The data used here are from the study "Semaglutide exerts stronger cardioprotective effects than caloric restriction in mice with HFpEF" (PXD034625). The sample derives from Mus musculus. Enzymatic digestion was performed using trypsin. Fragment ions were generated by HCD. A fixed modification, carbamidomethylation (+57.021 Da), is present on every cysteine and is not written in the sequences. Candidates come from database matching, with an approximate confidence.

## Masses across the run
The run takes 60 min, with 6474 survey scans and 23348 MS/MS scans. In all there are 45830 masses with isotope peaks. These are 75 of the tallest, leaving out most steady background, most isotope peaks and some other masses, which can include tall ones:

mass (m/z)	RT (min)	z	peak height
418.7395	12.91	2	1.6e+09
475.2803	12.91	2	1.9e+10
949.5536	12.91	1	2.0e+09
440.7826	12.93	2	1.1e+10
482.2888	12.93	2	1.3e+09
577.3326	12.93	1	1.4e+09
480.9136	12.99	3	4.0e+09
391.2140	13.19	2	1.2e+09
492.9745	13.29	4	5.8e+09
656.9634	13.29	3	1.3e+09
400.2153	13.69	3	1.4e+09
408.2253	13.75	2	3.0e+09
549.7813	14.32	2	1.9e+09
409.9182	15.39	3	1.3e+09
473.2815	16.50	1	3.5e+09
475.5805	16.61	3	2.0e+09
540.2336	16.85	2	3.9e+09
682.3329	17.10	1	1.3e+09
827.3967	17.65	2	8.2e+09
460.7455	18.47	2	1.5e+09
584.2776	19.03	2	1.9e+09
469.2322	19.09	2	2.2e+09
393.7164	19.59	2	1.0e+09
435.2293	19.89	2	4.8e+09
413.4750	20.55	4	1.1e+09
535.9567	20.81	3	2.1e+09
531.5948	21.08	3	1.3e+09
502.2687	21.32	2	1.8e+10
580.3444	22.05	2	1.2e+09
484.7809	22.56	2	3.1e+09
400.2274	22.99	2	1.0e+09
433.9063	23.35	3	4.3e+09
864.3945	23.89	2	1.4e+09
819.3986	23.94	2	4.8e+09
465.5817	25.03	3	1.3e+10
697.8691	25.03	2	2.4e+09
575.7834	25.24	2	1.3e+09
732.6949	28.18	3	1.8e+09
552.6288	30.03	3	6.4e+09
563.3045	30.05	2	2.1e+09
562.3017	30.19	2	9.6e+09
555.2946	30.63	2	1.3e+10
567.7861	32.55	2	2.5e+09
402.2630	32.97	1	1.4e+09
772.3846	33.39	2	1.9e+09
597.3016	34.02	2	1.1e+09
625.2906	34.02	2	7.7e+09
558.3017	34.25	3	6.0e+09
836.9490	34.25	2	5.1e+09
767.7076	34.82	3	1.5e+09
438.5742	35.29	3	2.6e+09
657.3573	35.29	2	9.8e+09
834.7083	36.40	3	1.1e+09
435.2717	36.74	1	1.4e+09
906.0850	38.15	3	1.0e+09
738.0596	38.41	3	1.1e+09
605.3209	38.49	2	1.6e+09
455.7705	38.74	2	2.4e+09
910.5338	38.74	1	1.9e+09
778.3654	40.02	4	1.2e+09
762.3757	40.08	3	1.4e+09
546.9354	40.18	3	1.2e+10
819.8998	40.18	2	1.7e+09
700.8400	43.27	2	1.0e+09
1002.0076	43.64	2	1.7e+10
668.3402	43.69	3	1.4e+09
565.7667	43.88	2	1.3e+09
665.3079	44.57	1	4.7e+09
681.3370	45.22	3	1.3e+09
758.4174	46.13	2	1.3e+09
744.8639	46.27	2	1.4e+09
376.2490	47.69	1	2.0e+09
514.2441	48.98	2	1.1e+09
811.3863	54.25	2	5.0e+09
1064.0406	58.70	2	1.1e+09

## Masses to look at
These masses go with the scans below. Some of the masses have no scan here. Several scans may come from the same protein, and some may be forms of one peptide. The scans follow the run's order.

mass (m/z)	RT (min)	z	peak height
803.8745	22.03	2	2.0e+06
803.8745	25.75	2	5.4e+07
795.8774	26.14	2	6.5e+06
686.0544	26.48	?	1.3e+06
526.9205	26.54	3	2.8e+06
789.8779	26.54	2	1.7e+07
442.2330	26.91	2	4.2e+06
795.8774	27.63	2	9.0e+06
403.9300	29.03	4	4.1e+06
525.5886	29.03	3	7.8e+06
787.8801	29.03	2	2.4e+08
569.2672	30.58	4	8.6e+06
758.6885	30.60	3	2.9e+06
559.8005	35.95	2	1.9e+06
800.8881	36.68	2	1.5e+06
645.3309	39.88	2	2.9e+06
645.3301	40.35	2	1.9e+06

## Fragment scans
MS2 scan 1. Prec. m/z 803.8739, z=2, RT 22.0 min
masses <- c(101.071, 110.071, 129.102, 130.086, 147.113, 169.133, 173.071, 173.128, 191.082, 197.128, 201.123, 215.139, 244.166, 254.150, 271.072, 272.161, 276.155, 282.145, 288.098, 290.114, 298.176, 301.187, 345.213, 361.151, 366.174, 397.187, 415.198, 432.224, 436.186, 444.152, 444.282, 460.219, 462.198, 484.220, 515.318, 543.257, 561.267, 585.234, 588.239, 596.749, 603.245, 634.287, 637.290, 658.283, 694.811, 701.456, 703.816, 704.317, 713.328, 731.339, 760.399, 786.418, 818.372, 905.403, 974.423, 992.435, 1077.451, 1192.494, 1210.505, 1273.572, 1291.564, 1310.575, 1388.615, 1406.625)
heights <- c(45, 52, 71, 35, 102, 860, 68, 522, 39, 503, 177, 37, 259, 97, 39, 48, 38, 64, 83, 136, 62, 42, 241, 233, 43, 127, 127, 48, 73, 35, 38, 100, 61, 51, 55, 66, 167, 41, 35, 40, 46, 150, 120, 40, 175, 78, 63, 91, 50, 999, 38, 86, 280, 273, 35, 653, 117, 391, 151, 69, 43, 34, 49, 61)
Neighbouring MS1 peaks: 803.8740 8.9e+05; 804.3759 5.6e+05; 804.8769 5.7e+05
Leading candidate: TVPVW[Dioxidation]SSSPPTCEK, highly likely, 90%
Peak labels: 129.102: y_1-H2O; 130.086: y_1-NH3; 147.113: y_1; 169.133: int. VP-CO; 173.128: a_2; 197.128: int. VP; 201.123: b_2; 276.155: y_2; 282.145: int. SPP; 298.176: b_3; 415.198: int. PVW[Dioxidation]; 436.186: y_3; 585.234: int. PPTCE; 596.749: y_10-H2O++; 634.287: y_5; 694.811: y_12-H2O++; 703.816: y_12++; 704.317: y_12++ 13C; 713.328: y_6-H2O; 731.339: y_6; 818.372: y_7; 905.403: y_8; 974.423: y_9-H2O; 992.435: y_9; 1192.494: y_10-H2O; 1210.505: y_10; 1291.564: y_11-H2O; 1388.615: y_12-H2O; 1406.625: y_12

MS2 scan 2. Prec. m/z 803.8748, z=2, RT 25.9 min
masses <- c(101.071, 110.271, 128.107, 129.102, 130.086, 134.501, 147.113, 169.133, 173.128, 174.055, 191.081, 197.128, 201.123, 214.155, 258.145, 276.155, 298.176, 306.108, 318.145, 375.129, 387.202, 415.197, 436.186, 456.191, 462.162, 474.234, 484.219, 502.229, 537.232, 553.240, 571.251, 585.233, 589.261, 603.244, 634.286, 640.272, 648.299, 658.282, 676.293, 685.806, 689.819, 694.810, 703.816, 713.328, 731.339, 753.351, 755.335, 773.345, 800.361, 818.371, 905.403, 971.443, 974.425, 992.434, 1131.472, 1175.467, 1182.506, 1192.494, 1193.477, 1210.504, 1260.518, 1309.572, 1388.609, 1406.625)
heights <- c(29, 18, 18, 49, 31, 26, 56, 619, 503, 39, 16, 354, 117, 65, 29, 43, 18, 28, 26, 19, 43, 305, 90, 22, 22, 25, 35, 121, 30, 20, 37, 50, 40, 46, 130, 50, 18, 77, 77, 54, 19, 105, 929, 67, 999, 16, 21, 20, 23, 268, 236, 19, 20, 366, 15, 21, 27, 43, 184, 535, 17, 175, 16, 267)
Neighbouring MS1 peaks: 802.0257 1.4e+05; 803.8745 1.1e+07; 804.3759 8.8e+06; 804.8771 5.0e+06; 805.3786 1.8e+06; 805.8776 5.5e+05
Same precursor as scan 1, but 4 min later. The peaks in common include that scan's y_5, y_6, y_7, y_8, y_9, y_10, y_12 and y_12++.
Leading candidate: TVPVW[Dioxidation]SSSPPTCEK, highly likely, 90%
Peak labels: 129.102: y_1-H2O; 130.086: y_1-NH3; 147.113: y_1; 169.133: int. VP-CO; 173.128: a_2; 197.128: int. VP; 201.123: b_2; 258.145: y_2-H2O; 276.155: y_2; 298.176: b_3; 306.108: int. W[Dioxidation]S; 318.145: int. VW[Dioxidation]; 415.197: int. PVW[Dioxidation]; 436.186: y_3; 456.191: int. PPTC; 502.229: int. PVW[Dioxidation]S; 537.232: y_4; 585.233: int. PPTCE; 589.261: int. PVW[Dioxidation]SS; 634.286: y_5; 676.293: int. PVW[Dioxidation]SSS; 694.810: y_12-H2O++; 703.816: y_12++; 713.328: y_6-H2O; 731.339: y_6; 753.351: y_13++; 800.361: y_7-H2O; 818.371: y_7; 905.403: y_8; 974.425: y_9-H2O; 992.434: y_9; 1192.494: y_10-H2O; 1193.477: y_10-NH3; 1210.504: y_10; 1309.572: y_11; 1388.609: y_12-H2O; 1406.625: y_12

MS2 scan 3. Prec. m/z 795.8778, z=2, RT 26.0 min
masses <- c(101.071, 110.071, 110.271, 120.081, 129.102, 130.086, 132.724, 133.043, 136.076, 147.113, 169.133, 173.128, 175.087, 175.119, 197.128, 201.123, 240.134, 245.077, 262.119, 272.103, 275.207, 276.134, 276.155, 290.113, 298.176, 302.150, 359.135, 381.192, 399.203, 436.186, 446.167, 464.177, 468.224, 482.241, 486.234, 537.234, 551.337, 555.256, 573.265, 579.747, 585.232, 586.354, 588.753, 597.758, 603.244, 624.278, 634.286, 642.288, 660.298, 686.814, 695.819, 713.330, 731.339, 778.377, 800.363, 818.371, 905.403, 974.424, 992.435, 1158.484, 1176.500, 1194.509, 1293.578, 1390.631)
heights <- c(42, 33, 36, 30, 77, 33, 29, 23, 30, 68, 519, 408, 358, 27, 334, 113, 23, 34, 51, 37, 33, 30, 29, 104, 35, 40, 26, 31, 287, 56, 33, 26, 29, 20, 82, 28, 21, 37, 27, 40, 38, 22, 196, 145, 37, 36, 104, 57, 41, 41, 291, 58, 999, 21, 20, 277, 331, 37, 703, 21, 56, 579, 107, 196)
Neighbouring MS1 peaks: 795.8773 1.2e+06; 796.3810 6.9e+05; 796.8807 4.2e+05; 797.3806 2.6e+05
Compared with scan 1, the neutral mass is about 15.99 Da lighter. The peaks in common include scan 1's y_1, y_2, y_3, y_5, y_6, y_7, y_8 and y_9. Shifted by that mass, divided by the ion's charge: that scan's y_10 to 1194.509, y_12 to 1390.631, y_12++ to 695.819.
Leading candidate: TVPVW[Oxidation]SSSPPTCEK, highly likely, 90%
Peak labels: 129.102: y_1-H2O; 130.086: y_1-NH3; 133.043: immonium C(cam); 147.113: y_1; 169.133: int. VP-CO; 173.128: a_2; 197.128: int. VP; 201.123: b_2; 262.119: int. W[Oxidation]S-CO; 272.103: int. W[Oxidation]S-H2O; 276.155: y_2; 290.113: int. W[Oxidation]S; 298.176: b_3; 302.150: int. VW[Oxidation]; 359.135: int. PTC; 399.203: int. PVW[Oxidation]; 436.186: y_3; 464.177: int. W[Oxidation]SSS; 486.234: int. PVW[Oxidation]S; 537.234: y_4; 573.265: int. PVW[Oxidation]SS; 585.232: int. PPTCE; 588.753: y_10-H2O++; 597.758: y_10++; 634.286: y_5; 660.298: int. PVW[Oxidation]SSS; 686.814: y_12-H2O++; 695.819: y_12++; 713.330: y_6-H2O; 731.339: y_6; 800.363: y_7-H2O; 818.371: y_7; 905.403: y_8; 974.424: y_9-H2O; 992.435: y_9; 1176.500: y_10-H2O; 1194.509: y_10; 1293.578: y_11; 1390.631: y_12

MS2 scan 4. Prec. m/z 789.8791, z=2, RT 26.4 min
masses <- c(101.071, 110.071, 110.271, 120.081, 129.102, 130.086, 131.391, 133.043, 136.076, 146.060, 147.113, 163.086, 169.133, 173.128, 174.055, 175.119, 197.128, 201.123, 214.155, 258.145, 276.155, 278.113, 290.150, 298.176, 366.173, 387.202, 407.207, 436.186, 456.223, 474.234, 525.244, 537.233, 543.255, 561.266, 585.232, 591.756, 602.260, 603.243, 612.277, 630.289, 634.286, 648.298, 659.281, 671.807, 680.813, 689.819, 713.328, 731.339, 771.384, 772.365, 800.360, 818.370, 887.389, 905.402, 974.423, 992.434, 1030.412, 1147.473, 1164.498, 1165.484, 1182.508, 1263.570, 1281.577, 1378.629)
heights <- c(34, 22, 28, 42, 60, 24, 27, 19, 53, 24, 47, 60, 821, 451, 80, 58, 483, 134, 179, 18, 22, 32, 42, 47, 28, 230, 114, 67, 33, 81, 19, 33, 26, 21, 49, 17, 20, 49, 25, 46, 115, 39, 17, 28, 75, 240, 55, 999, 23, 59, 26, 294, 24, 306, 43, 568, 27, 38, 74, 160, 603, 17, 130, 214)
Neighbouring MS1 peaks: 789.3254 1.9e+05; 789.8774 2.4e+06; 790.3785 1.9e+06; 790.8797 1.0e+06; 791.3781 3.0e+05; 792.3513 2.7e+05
Relative to scan 3, the neutral mass is about 12.00 Da lighter. Shared peaks include scan 3's y_2, y_3, y_4, y_5, y_6, y_7, y_8 and y_9. Shifted by that mass, divided by the ion's charge: that scan's y_10 to 1182.508, y_10++ to 591.756, y_11 to 1281.577, y_12 to 1378.629, y_12++ to 689.819.
Leading candidate: TVPVW[Trp->Kynurenin]SSSPPTCEK, highly likely, 90%
Peak labels: 129.102: y_1-H2O; 130.086: y_1-NH3; 133.043: immonium C(cam); 147.113: y_1; 169.133: int. VP-CO; 173.128: a_2; 197.128: int. VP; 201.123: b_2; 258.145: y_2-H2O; 276.155: y_2; 278.113: int. W[Trp->Kynurenin]S; 290.150: int. VW[Trp->Kynurenin]; 298.176: b_3; 387.202: int. PVW[Trp->Kynurenin]; 436.186: y_3; 474.234: int. PVW[Trp->Kynurenin]S; 537.233: y_4; 561.266: int. PVW[Trp->Kynurenin]SS; 585.232: int. PPTCE; 591.756: y_10++; 634.286: y_5; 648.298: int. PVW[Trp->Kynurenin]SSS; 680.813: y_12-H2O++; 689.819: y_12++; 713.328: y_6-H2O; 731.339: y_6; 800.360: y_7-H2O; 818.370: y_7; 887.389: y_8-H2O; 905.402: y_8; 974.423: y_9-H2O; 992.434: y_9; 1164.498: y_10-H2O; 1165.484: y_10-NH3; 1182.508: y_10; 1263.570: y_11-H2O; 1281.577: y_11; 1378.629: y_12

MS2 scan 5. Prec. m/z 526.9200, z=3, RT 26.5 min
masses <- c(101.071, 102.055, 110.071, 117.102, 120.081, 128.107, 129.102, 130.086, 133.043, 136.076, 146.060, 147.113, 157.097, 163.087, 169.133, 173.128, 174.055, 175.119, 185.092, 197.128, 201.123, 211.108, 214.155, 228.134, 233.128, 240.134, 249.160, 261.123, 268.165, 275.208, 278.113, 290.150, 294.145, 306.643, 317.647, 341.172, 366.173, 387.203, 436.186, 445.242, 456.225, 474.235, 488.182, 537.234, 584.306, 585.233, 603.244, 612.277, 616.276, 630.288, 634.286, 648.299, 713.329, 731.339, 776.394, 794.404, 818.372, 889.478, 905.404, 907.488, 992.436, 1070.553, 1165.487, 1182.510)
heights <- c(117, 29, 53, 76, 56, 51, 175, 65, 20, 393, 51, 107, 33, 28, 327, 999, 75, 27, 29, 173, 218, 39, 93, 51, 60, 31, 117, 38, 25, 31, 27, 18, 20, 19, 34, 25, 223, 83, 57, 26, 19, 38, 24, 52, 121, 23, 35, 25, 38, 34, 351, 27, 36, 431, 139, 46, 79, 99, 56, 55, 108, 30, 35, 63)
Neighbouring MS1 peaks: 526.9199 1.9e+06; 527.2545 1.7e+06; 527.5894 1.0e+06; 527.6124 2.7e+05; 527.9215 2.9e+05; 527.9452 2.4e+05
Same neutral mass as scan 4, in a different charge state and at about the same time. Recurring here: scan 4's y_3, y_4, y_5, y_6, y_7, y_8, y_9 and y_10.
Leading candidate: TVPVW[Trp->Kynurenin]SSSPPTCEK, highly likely, 90%
Peak labels: 102.055: immonium E; 129.102: y_1-H2O; 130.086: y_1-NH3; 133.043: immonium C(cam); 147.113: y_1; 157.097: int. SP-CO; 169.133: int. VP-CO; 173.128: a_2; 185.092: int. SP; 197.128: int. VP; 201.123: b_2; 278.113: int. W[Trp->Kynurenin]S; 290.150: int. VW[Trp->Kynurenin]; 317.647: y_5++; 366.173: y_6++; 387.203: int. PVW[Trp->Kynurenin]; 436.186: y_3; 474.235: int. PVW[Trp->Kynurenin]S; 488.182: int. PTCE; 537.234: y_4; 585.233: int. PPTCE; 616.276: y_5-H2O; 634.286: y_5; 648.299: int. PVW[Trp->Kynurenin]SSS; 713.329: y_6-H2O; 731.339: y_6; 818.372: y_7; 905.404: y_8; 992.436: y_9; 1165.487: y_10-NH3; 1182.510: y_10

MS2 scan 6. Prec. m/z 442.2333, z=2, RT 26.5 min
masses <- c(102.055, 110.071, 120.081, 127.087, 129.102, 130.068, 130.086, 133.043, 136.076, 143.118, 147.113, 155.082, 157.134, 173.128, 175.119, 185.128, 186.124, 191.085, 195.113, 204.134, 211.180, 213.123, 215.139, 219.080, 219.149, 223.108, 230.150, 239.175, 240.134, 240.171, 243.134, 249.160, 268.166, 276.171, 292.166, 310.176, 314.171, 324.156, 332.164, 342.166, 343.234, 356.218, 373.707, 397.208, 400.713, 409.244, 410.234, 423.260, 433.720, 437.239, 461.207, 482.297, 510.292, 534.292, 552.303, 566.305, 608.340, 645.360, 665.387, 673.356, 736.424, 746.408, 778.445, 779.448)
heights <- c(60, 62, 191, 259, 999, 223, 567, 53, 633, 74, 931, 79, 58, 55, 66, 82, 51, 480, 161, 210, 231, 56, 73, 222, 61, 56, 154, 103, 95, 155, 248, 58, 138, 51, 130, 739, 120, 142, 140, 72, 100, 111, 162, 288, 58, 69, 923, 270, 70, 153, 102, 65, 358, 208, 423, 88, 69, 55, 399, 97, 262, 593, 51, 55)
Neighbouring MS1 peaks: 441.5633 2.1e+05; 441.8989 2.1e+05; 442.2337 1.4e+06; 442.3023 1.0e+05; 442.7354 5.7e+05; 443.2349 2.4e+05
Leading candidate: M[Oxidation]ALEIYK, almost certain, 99%
Peak labels: 102.055: immonium E; 129.102: y_1-H2O; 130.086: y_1-NH3; 136.076: immonium Y; 147.113: y_1; 155.082: b_2-CH4SO; 157.134: int. AL-CO; 185.128: int. AL; 191.085: a_2; 215.139: int. LE-CO; 219.080: b_2; 243.134: int. LE; 268.166: b_3-CH4SO; 292.166: y_2-H2O; 310.176: y_2; 314.171: int. ALE; 332.164: b_3; 356.218: int. LEI; 397.208: b_4-CH4SO; 410.234: precursor-CH4SO++; 423.260: y_3; 433.720: precursor-NH3++; 461.207: b_4; 510.292: b_5-CH4SO; 534.292: y_4-H2O; 552.303: y_4; 665.387: y_5; 673.356: b_6-CH4SO; 736.424: y_6

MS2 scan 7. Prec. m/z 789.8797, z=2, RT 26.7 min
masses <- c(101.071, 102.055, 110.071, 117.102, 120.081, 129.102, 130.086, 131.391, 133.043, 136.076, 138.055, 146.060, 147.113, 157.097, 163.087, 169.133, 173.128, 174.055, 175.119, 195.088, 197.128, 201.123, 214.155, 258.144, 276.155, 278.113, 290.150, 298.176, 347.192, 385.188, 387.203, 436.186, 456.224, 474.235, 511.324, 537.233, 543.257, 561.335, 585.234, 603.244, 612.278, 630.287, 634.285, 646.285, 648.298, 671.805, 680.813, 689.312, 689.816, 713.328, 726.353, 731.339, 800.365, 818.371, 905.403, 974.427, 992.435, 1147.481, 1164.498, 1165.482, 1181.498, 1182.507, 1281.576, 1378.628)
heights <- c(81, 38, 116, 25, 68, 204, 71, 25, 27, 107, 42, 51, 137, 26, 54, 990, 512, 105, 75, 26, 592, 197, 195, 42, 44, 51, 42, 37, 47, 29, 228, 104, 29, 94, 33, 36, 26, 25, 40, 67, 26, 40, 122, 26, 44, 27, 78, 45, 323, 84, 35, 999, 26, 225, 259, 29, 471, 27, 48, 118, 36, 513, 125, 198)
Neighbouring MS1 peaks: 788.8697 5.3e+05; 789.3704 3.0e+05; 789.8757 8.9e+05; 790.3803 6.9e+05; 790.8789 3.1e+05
The same precursor as scan 4 and at about the same time. Recurring here: scan 4's y_6, y_7, y_8, y_9, y_10, y_11, y_12 and y_12++.
Leading candidate: TVPVW[Trp->Kynurenin]SSSPPTCEK, highly likely, 90%
Peak labels: 102.055: immonium E; 129.102: y_1-H2O; 130.086: y_1-NH3; 133.043: immonium C(cam); 147.113: y_1; 169.133: int. VP-CO; 173.128: a_2; 197.128: int. VP; 201.123: b_2; 258.144: y_2-H2O; 276.155: y_2; 278.113: int. W[Trp->Kynurenin]S; 290.150: int. VW[Trp->Kynurenin]; 298.176: b_3; 387.203: int. PVW[Trp->Kynurenin]; 436.186: y_3; 474.235: int. PVW[Trp->Kynurenin]S; 537.233: y_4; 585.234: int. PPTCE; 634.285: y_5; 648.298: int. PVW[Trp->Kynurenin]SSS; 680.813: y_12-H2O++; 689.816: y_12++; 713.328: y_6-H2O; 731.339: y_6; 800.365: y_7-H2O; 818.371: y_7; 905.403: y_8; 974.427: y_9-H2O; 992.435: y_9; 1164.498: y_10-H2O; 1165.482: y_10-NH3; 1182.507: y_10; 1281.576: y_11; 1378.628: y_12

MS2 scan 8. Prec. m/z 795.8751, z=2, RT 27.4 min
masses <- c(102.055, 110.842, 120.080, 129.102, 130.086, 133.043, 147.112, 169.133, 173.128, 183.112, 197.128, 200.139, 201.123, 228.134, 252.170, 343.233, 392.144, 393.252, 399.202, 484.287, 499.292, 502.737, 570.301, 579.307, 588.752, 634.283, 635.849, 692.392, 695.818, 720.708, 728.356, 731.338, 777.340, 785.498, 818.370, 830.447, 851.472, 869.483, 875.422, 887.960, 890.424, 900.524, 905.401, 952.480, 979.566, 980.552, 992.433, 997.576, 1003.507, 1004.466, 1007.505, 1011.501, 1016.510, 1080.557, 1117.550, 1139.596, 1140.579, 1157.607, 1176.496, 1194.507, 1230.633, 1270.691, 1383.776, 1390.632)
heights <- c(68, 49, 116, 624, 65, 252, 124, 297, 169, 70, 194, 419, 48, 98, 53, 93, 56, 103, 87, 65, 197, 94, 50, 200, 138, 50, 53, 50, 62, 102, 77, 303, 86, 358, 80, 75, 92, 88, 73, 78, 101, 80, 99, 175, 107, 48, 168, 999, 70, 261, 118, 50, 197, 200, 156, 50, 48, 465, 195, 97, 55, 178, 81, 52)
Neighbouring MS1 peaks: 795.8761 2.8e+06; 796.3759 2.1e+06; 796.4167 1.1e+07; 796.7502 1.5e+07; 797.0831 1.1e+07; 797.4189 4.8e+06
Same precursor as scan 3. Recurring here: that scan's y_5, y_6, y_7, y_8, y_9, y_10, y_12 and y_12++.
Leading candidate: TVPVW[Oxidation]SSSPPTCEK, highly likely, 90%
Peak labels: 102.055: immonium E; 129.102: y_1-H2O; 130.086: y_1-NH3; 133.043: immonium C(cam); 147.112: y_1; 173.128: a_2; 183.112: b_2-H2O; 201.123: b_2; 588.752: y_10-H2O++; 634.283: y_5; 695.818: y_12++; 731.338: y_6; 818.370: y_7; 905.401: y_8; 992.433: y_9; 1176.496: y_10-H2O; 1194.507: y_10; 1390.632: y_12

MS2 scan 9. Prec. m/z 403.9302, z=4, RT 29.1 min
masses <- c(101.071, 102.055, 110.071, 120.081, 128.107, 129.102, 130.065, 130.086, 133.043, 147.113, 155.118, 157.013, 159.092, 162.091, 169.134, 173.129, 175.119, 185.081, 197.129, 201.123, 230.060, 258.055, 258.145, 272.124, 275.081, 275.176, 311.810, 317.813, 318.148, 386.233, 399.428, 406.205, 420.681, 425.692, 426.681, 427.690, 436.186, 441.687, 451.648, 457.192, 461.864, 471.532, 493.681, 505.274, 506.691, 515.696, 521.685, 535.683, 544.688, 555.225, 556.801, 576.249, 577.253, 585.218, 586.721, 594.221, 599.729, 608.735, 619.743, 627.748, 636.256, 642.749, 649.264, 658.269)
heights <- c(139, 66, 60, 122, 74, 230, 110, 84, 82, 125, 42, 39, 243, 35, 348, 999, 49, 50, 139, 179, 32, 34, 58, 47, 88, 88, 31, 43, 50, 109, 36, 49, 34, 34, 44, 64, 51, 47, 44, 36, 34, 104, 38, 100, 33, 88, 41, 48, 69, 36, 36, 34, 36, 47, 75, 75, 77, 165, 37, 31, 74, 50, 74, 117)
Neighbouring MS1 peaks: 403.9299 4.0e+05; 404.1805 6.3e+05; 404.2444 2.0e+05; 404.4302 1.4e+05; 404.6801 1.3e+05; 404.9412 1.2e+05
Leading candidate: TVPVWSSSPPTCEK plus a calcium ion in place of two protons (+37.947 Da), site not determined, about even, 40%; or other, about even, 60%
Peak labels: 129.102: y_1-H2O; 130.086: y_1-NH3; 133.043: immonium C(cam); 147.113: y_1; 159.092: immonium W; 173.129: a_2; 201.123: b_2; 272.124: int. SSP; 399.428: precursor-H2O++++; 506.691: y_9-H2O++; 515.696: y_9++; 599.729: y_10-H2O++; 608.735: y_10++; 649.264: y_11-H2O++; 658.269: y_11++

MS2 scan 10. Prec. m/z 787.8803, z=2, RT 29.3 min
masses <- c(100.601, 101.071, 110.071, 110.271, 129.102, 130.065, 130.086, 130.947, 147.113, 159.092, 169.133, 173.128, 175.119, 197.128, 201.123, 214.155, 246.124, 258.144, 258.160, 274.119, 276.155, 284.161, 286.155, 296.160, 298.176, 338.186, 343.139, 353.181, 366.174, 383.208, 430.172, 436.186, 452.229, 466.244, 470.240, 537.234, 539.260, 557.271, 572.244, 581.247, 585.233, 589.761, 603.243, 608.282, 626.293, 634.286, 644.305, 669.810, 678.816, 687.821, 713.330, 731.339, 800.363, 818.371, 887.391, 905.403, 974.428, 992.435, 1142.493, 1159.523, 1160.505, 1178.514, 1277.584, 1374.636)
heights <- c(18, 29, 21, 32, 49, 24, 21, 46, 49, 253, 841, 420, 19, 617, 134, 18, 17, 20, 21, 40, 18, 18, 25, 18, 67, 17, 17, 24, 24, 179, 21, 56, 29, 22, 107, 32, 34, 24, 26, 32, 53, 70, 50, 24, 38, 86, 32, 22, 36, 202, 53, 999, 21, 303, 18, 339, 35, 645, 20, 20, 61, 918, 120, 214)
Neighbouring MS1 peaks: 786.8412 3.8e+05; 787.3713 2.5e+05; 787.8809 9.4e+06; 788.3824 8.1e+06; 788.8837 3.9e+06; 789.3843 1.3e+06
Relative to scan 5, this peptide measures about 3.99 Da lighter. The peaks in common include that scan's y_1, y_3, y_4, y_5, y_6, y_7, y_8 and y_9. Moved by the same mass: that scan's y_10 to 1178.514.
Leading candidate: TVPVWSSSPPTCEK, almost certain, 99%
Peak labels: 129.102: y_1-H2O; 130.086: y_1-NH3; 147.113: y_1; 159.092: immonium W; 169.133: int. VP-CO; 173.128: a_2; 197.128: int. VP; 201.123: b_2; 246.124: int. WS-CO; 258.144: y_2-H2O; 258.160: int. VW-CO; 274.119: int. WS; 276.155: y_2; 286.155: int. VW; 296.160: int. PPT; 298.176: b_3; 383.208: int. PVW; 436.186: y_3; 470.240: int. PVWS; 537.234: y_4; 557.271: int. PVWSS; 581.247: y_10-NH3++; 585.233: int. PPTCE; 589.761: y_10++; 634.286: y_5; 644.305: int. PVWSSS; 678.816: y_12-H2O++; 687.821: y_12++; 713.330: y_6-H2O; 731.339: y_6; 800.363: y_7-H2O; 818.371: y_7; 887.391: y_8-H2O; 905.403: y_8; 974.428: y_9-H2O; 992.435: y_9; 1160.505: y_10-H2O; 1178.514: y_10; 1277.584: y_11; 1374.636: y_12

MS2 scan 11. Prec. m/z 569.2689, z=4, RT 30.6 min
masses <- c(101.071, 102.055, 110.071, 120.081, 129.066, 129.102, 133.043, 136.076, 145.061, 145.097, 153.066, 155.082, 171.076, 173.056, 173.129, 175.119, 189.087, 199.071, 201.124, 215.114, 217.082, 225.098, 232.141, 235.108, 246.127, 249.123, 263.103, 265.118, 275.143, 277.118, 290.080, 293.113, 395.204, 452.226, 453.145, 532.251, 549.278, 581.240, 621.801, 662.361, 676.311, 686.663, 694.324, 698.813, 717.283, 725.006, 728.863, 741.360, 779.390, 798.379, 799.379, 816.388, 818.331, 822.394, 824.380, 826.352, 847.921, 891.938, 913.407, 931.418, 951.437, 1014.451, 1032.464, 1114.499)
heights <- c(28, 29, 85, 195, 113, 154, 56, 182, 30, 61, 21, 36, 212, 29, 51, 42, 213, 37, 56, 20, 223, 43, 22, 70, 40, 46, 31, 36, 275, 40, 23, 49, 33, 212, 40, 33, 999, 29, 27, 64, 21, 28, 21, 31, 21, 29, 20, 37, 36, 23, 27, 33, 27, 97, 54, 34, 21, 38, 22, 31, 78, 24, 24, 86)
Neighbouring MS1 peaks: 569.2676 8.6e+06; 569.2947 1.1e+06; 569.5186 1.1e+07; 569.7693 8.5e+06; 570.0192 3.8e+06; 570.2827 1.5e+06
Leading candidate: TDFESHTTLKYECLPGYGR, almost certain, 98%
Peak labels: 102.055: immonium E; 110.071: immonium H; 120.081: immonium F; 133.043: immonium C(cam); 136.076: immonium Y; 155.082: int. PG; 175.119: y_1; 189.087: a_2; 199.071: b_2-H2O; 215.114: y_2-NH3; 217.082: b_2; 225.098: int. SH; 232.141: y_2; 235.108: int. DF-CO; 249.123: int. FE-CO; 263.103: int. DF; 265.118: int. YE-CO; 275.143: y_5++; 277.118: int. FE; 290.080: int. EC; 293.113: int. YE; 395.204: y_3; 452.226: y_4; 453.145: int. YEC; 532.251: y_5-NH3; 549.278: y_5; 581.240: int. KYEC; 621.801: y_10++; 662.361: y_6; 686.663: y_17+++; 717.283: b_6; 725.006: y_18+++; 728.863: y_12++; 779.390: y_13++; 818.331: b_7; 822.394: y_7; 847.921: y_14++; 931.418: b_16-H2O++; 951.437: y_8; 1014.451: b_9-H2O; 1032.464: b_9; 1114.499: y_9

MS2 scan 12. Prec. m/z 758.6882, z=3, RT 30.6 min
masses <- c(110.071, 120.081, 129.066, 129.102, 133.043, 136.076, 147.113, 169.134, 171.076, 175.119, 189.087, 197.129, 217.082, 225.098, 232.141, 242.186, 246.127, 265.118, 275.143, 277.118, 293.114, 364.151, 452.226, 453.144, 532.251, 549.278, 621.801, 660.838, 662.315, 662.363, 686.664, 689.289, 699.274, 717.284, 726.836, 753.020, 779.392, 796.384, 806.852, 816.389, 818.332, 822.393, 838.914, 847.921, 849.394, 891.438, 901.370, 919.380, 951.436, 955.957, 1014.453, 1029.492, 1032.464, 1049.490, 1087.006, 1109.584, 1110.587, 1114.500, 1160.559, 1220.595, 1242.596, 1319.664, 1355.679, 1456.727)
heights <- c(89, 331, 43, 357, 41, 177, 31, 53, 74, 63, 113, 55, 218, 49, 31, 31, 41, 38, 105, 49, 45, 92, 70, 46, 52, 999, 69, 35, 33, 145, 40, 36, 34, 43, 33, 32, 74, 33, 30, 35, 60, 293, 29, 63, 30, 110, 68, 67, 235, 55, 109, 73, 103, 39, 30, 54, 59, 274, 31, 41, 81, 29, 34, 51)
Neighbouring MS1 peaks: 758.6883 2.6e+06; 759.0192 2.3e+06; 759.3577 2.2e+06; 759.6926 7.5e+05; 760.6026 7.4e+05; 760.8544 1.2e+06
Same neutral mass as scan 11, in a different charge state and at about the same time. Shared peaks include scan 11's y_6, y_7, y_8, y_9, y_10++, y_13++, y_14++ and y_17+++.
Leading candidate: TDFESHTTLKYECLPGYGR, almost certain, 99%
Peak labels: 110.071: immonium H; 120.081: immonium F; 133.043: immonium C(cam); 136.076: immonium Y; 175.119: y_1; 189.087: a_2; 217.082: b_2; 225.098: int. SH; 232.141: y_2; 242.186: int. LK; 265.118: int. YE-CO; 275.143: y_5++; 277.118: int. FE; 293.114: int. YE; 364.151: b_3; 452.226: y_4; 453.144: int. YEC; 532.251: y_5-NH3; 549.278: y_5; 621.801: y_10++; 662.315: b_11++; 662.363: y_6; 686.664: y_17+++; 689.289: a_6; 699.274: b_6-H2O; 717.284: b_6; 726.836: b_12++; 753.020: precursor-NH3+++; 779.392: y_13++; 806.852: b_13++; 818.332: b_7; 822.393: y_7; 838.914: y_14-H2O++; 847.921: y_14++; 891.438: y_15++; 901.370: b_8-H2O; 919.380: b_8; 951.436: y_8; 955.957: y_16++; 1014.453: b_9-H2O; 1029.492: y_17++; 1032.464: b_9; 1087.006: y_18++; 1114.500: y_9; 1160.559: b_10; 1242.596: y_10; 1355.679: y_11; 1456.727: y_12

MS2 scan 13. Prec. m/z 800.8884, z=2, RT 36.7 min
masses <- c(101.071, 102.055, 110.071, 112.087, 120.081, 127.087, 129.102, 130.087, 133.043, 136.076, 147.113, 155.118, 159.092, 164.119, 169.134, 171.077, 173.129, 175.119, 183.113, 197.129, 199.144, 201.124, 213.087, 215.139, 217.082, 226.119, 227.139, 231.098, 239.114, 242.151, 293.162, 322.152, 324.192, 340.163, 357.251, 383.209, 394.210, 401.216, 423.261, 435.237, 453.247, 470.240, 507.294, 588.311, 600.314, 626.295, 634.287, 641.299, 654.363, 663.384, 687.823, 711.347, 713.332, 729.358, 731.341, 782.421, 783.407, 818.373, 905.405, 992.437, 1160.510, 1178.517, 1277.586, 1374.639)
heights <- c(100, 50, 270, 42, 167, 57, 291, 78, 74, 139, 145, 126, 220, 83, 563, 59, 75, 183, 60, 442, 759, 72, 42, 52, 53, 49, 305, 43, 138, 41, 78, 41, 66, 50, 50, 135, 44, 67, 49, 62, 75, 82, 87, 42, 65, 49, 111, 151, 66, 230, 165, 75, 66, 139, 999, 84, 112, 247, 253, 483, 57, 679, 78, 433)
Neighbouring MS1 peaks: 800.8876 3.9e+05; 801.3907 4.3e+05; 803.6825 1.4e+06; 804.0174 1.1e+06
Compared with scan 10, the neutral mass is about 26.02 Da heavier. The peaks in common include that scan's y_6, y_7, y_8, y_9, y_10, y_11, y_12 and y_12++. Moved by the same mass: scan 10's b_2 to 227.139, b_3 to 324.192.
Leading candidate: [Delta:H(2)C(2)]-TVPVWSSSPPTCEK, more likely than not, 75%; or other, less likely, 25%
Peak labels: 102.055: immonium E; 129.102: y_1-H2O; 130.087: y_1-NH3; 133.043: immonium C(cam); 147.113: y_1; 159.092: immonium W; 169.134: int. VP-CO; 197.129: int. VP; 199.144: a_2; 227.139: b_2; 324.192: b_3; 383.209: int. PVW; 423.261: b_4; 470.240: int. PVWS; 634.287: y_5; 687.823: y_12++; 713.332: y_6-H2O; 731.341: y_6; 783.407: b_7; 818.373: y_7; 905.405: y_8; 992.437: y_9; 1160.510: y_10-H2O; 1178.517: y_10; 1277.586: y_11; 1374.639: y_12

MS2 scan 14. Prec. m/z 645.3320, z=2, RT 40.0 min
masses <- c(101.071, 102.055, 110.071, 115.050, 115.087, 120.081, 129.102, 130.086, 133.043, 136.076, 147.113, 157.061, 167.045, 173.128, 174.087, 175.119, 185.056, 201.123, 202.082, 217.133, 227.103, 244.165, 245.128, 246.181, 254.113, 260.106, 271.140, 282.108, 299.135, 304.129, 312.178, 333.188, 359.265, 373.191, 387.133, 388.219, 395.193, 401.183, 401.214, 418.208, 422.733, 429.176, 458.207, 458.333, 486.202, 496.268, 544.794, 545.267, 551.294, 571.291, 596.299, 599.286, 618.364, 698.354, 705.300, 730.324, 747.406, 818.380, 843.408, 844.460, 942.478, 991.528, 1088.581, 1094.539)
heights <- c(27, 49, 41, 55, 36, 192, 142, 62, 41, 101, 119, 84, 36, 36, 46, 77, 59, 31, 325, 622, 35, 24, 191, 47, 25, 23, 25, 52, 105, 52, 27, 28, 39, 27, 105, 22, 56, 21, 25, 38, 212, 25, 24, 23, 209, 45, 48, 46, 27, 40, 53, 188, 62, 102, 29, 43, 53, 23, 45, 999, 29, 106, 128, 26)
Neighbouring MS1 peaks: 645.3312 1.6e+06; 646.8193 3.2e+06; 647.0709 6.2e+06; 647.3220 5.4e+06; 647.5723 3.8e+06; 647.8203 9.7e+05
Leading candidate: SNPFPECVIVK, almost certain, 99%
Peak labels: 102.055: immonium E; 120.081: immonium F; 129.102: y_1-H2O; 130.086: y_1-NH3; 133.043: immonium C(cam); 147.113: y_1; 174.087: a_2; 185.056: b_2-NH3; 202.082: b_2; 217.133: int. PF-CO; 227.103: int. PE; 245.128: int. PF; 246.181: y_2; 260.106: int. CV; 271.140: a_3; 282.108: b_3-NH3; 299.135: b_3; 359.265: y_3; 373.191: int. CVI; 387.133: int. PEC; 422.733: y_7++; 429.176: b_4-NH3; 458.333: y_4; 486.202: int. PECV; 496.268: y_8++; 544.794: y_9++; 599.286: int. PECVI; 618.364: y_5; 698.354: int. PECVIV; 730.324: int. PFPECV; 747.406: y_6; 844.460: y_7; 991.528: y_8; 1088.581: y_9

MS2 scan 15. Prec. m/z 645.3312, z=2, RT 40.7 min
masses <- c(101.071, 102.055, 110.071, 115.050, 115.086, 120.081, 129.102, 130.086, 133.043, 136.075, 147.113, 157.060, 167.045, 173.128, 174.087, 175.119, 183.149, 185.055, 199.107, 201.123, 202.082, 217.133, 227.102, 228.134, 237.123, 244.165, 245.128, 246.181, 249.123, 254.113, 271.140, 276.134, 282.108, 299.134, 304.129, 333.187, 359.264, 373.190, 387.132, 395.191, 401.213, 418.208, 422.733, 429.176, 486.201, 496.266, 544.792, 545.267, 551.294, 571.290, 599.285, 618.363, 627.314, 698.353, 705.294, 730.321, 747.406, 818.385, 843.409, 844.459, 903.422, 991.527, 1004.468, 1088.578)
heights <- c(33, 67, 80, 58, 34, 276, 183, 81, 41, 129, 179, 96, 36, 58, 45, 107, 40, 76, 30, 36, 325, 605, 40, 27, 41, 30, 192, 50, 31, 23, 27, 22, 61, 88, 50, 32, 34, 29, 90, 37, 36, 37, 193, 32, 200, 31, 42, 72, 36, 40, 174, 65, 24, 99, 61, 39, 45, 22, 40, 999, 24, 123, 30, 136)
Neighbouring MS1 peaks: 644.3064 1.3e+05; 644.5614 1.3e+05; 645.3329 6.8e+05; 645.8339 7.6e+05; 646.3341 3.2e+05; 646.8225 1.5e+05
The same precursor as scan 14. The peaks in common include that scan's y_5, y_6, y_7, y_7++, y_8, y_8++, y_9 and y_9++.
Leading candidate: SNPFPECVIVK, almost certain, 99%
Peak labels: 102.055: immonium E; 120.081: immonium F; 129.102: y_1-H2O; 130.086: y_1-NH3; 133.043: immonium C(cam); 147.113: y_1; 174.087: a_2; 185.055: b_2-NH3; 199.107: int. PE-CO; 202.082: b_2; 217.133: int. PF-CO; 227.102: int. PE; 245.128: int. PF; 246.181: y_2; 271.140: a_3; 282.108: b_3-NH3; 299.134: b_3; 359.264: y_3; 373.190: int. CVI; 387.132: int. PEC; 422.733: y_7++; 429.176: b_4-NH3; 486.201: int. PECV; 496.266: y_8++; 544.792: y_9++; 599.285: int. PECVI; 618.363: y_5; 698.353: int. PECVIV; 730.321: int. PFPECV; 747.406: y_6; 844.459: y_7; 991.527: y_8; 1088.578: y_9

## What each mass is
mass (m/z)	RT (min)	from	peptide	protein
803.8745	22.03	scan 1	TVPVW[Dioxidation]SSSPPTCEK	C4bpa
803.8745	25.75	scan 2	TVPVW[Dioxidation]SSSPPTCEK	C4bpa
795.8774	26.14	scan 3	TVPVW[Oxidation]SSSPPTCEK	C4bpa
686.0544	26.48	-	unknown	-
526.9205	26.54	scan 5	TVPVW[Trp->Kynurenin]SSSPPTCEK	C4bpa
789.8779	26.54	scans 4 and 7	TVPVW[Trp->Kynurenin]SSSPPTCEK	C4bpa
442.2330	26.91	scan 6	M[Oxidation]ALEIYK	C4bpa
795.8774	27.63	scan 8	TVPVW[Oxidation]SSSPPTCEK	C4bpa
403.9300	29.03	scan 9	TVPVWSSSPPTCEK plus a calcium ion in place of two protons (+37.947 Da), site not determined (only a guess)	C4bpa, if the peptide is right
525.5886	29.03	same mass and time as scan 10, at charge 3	TVPVWSSSPPTCEK	C4bpa
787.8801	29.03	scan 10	TVPVWSSSPPTCEK	C4bpa
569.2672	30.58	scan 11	TDFESHTTLKYECLPGYGR	C4bpa
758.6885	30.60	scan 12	TDFESHTTLKYECLPGYGR	C4bpa
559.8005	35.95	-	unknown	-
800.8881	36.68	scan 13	[Delta:H(2)C(2)]-TVPVWSSSPPTCEK (uncertain)	C4bpa, if the peptide is right
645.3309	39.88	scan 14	SNPFPECVIVK	C4bpa
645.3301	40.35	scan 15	SNPFPECVIVK	C4bpa

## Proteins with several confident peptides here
- Scans 1, 2, 3, 4, 5, 6, 7, 8, 10, 11, 12, 14 and 15: 4 peptides of C4b-binding protein (C4bpa, P08607). These scans cover residues 76-94, 170-180, 229-242 and 442-448 of its 469 residues. Scans 9 and 13 may belong here too.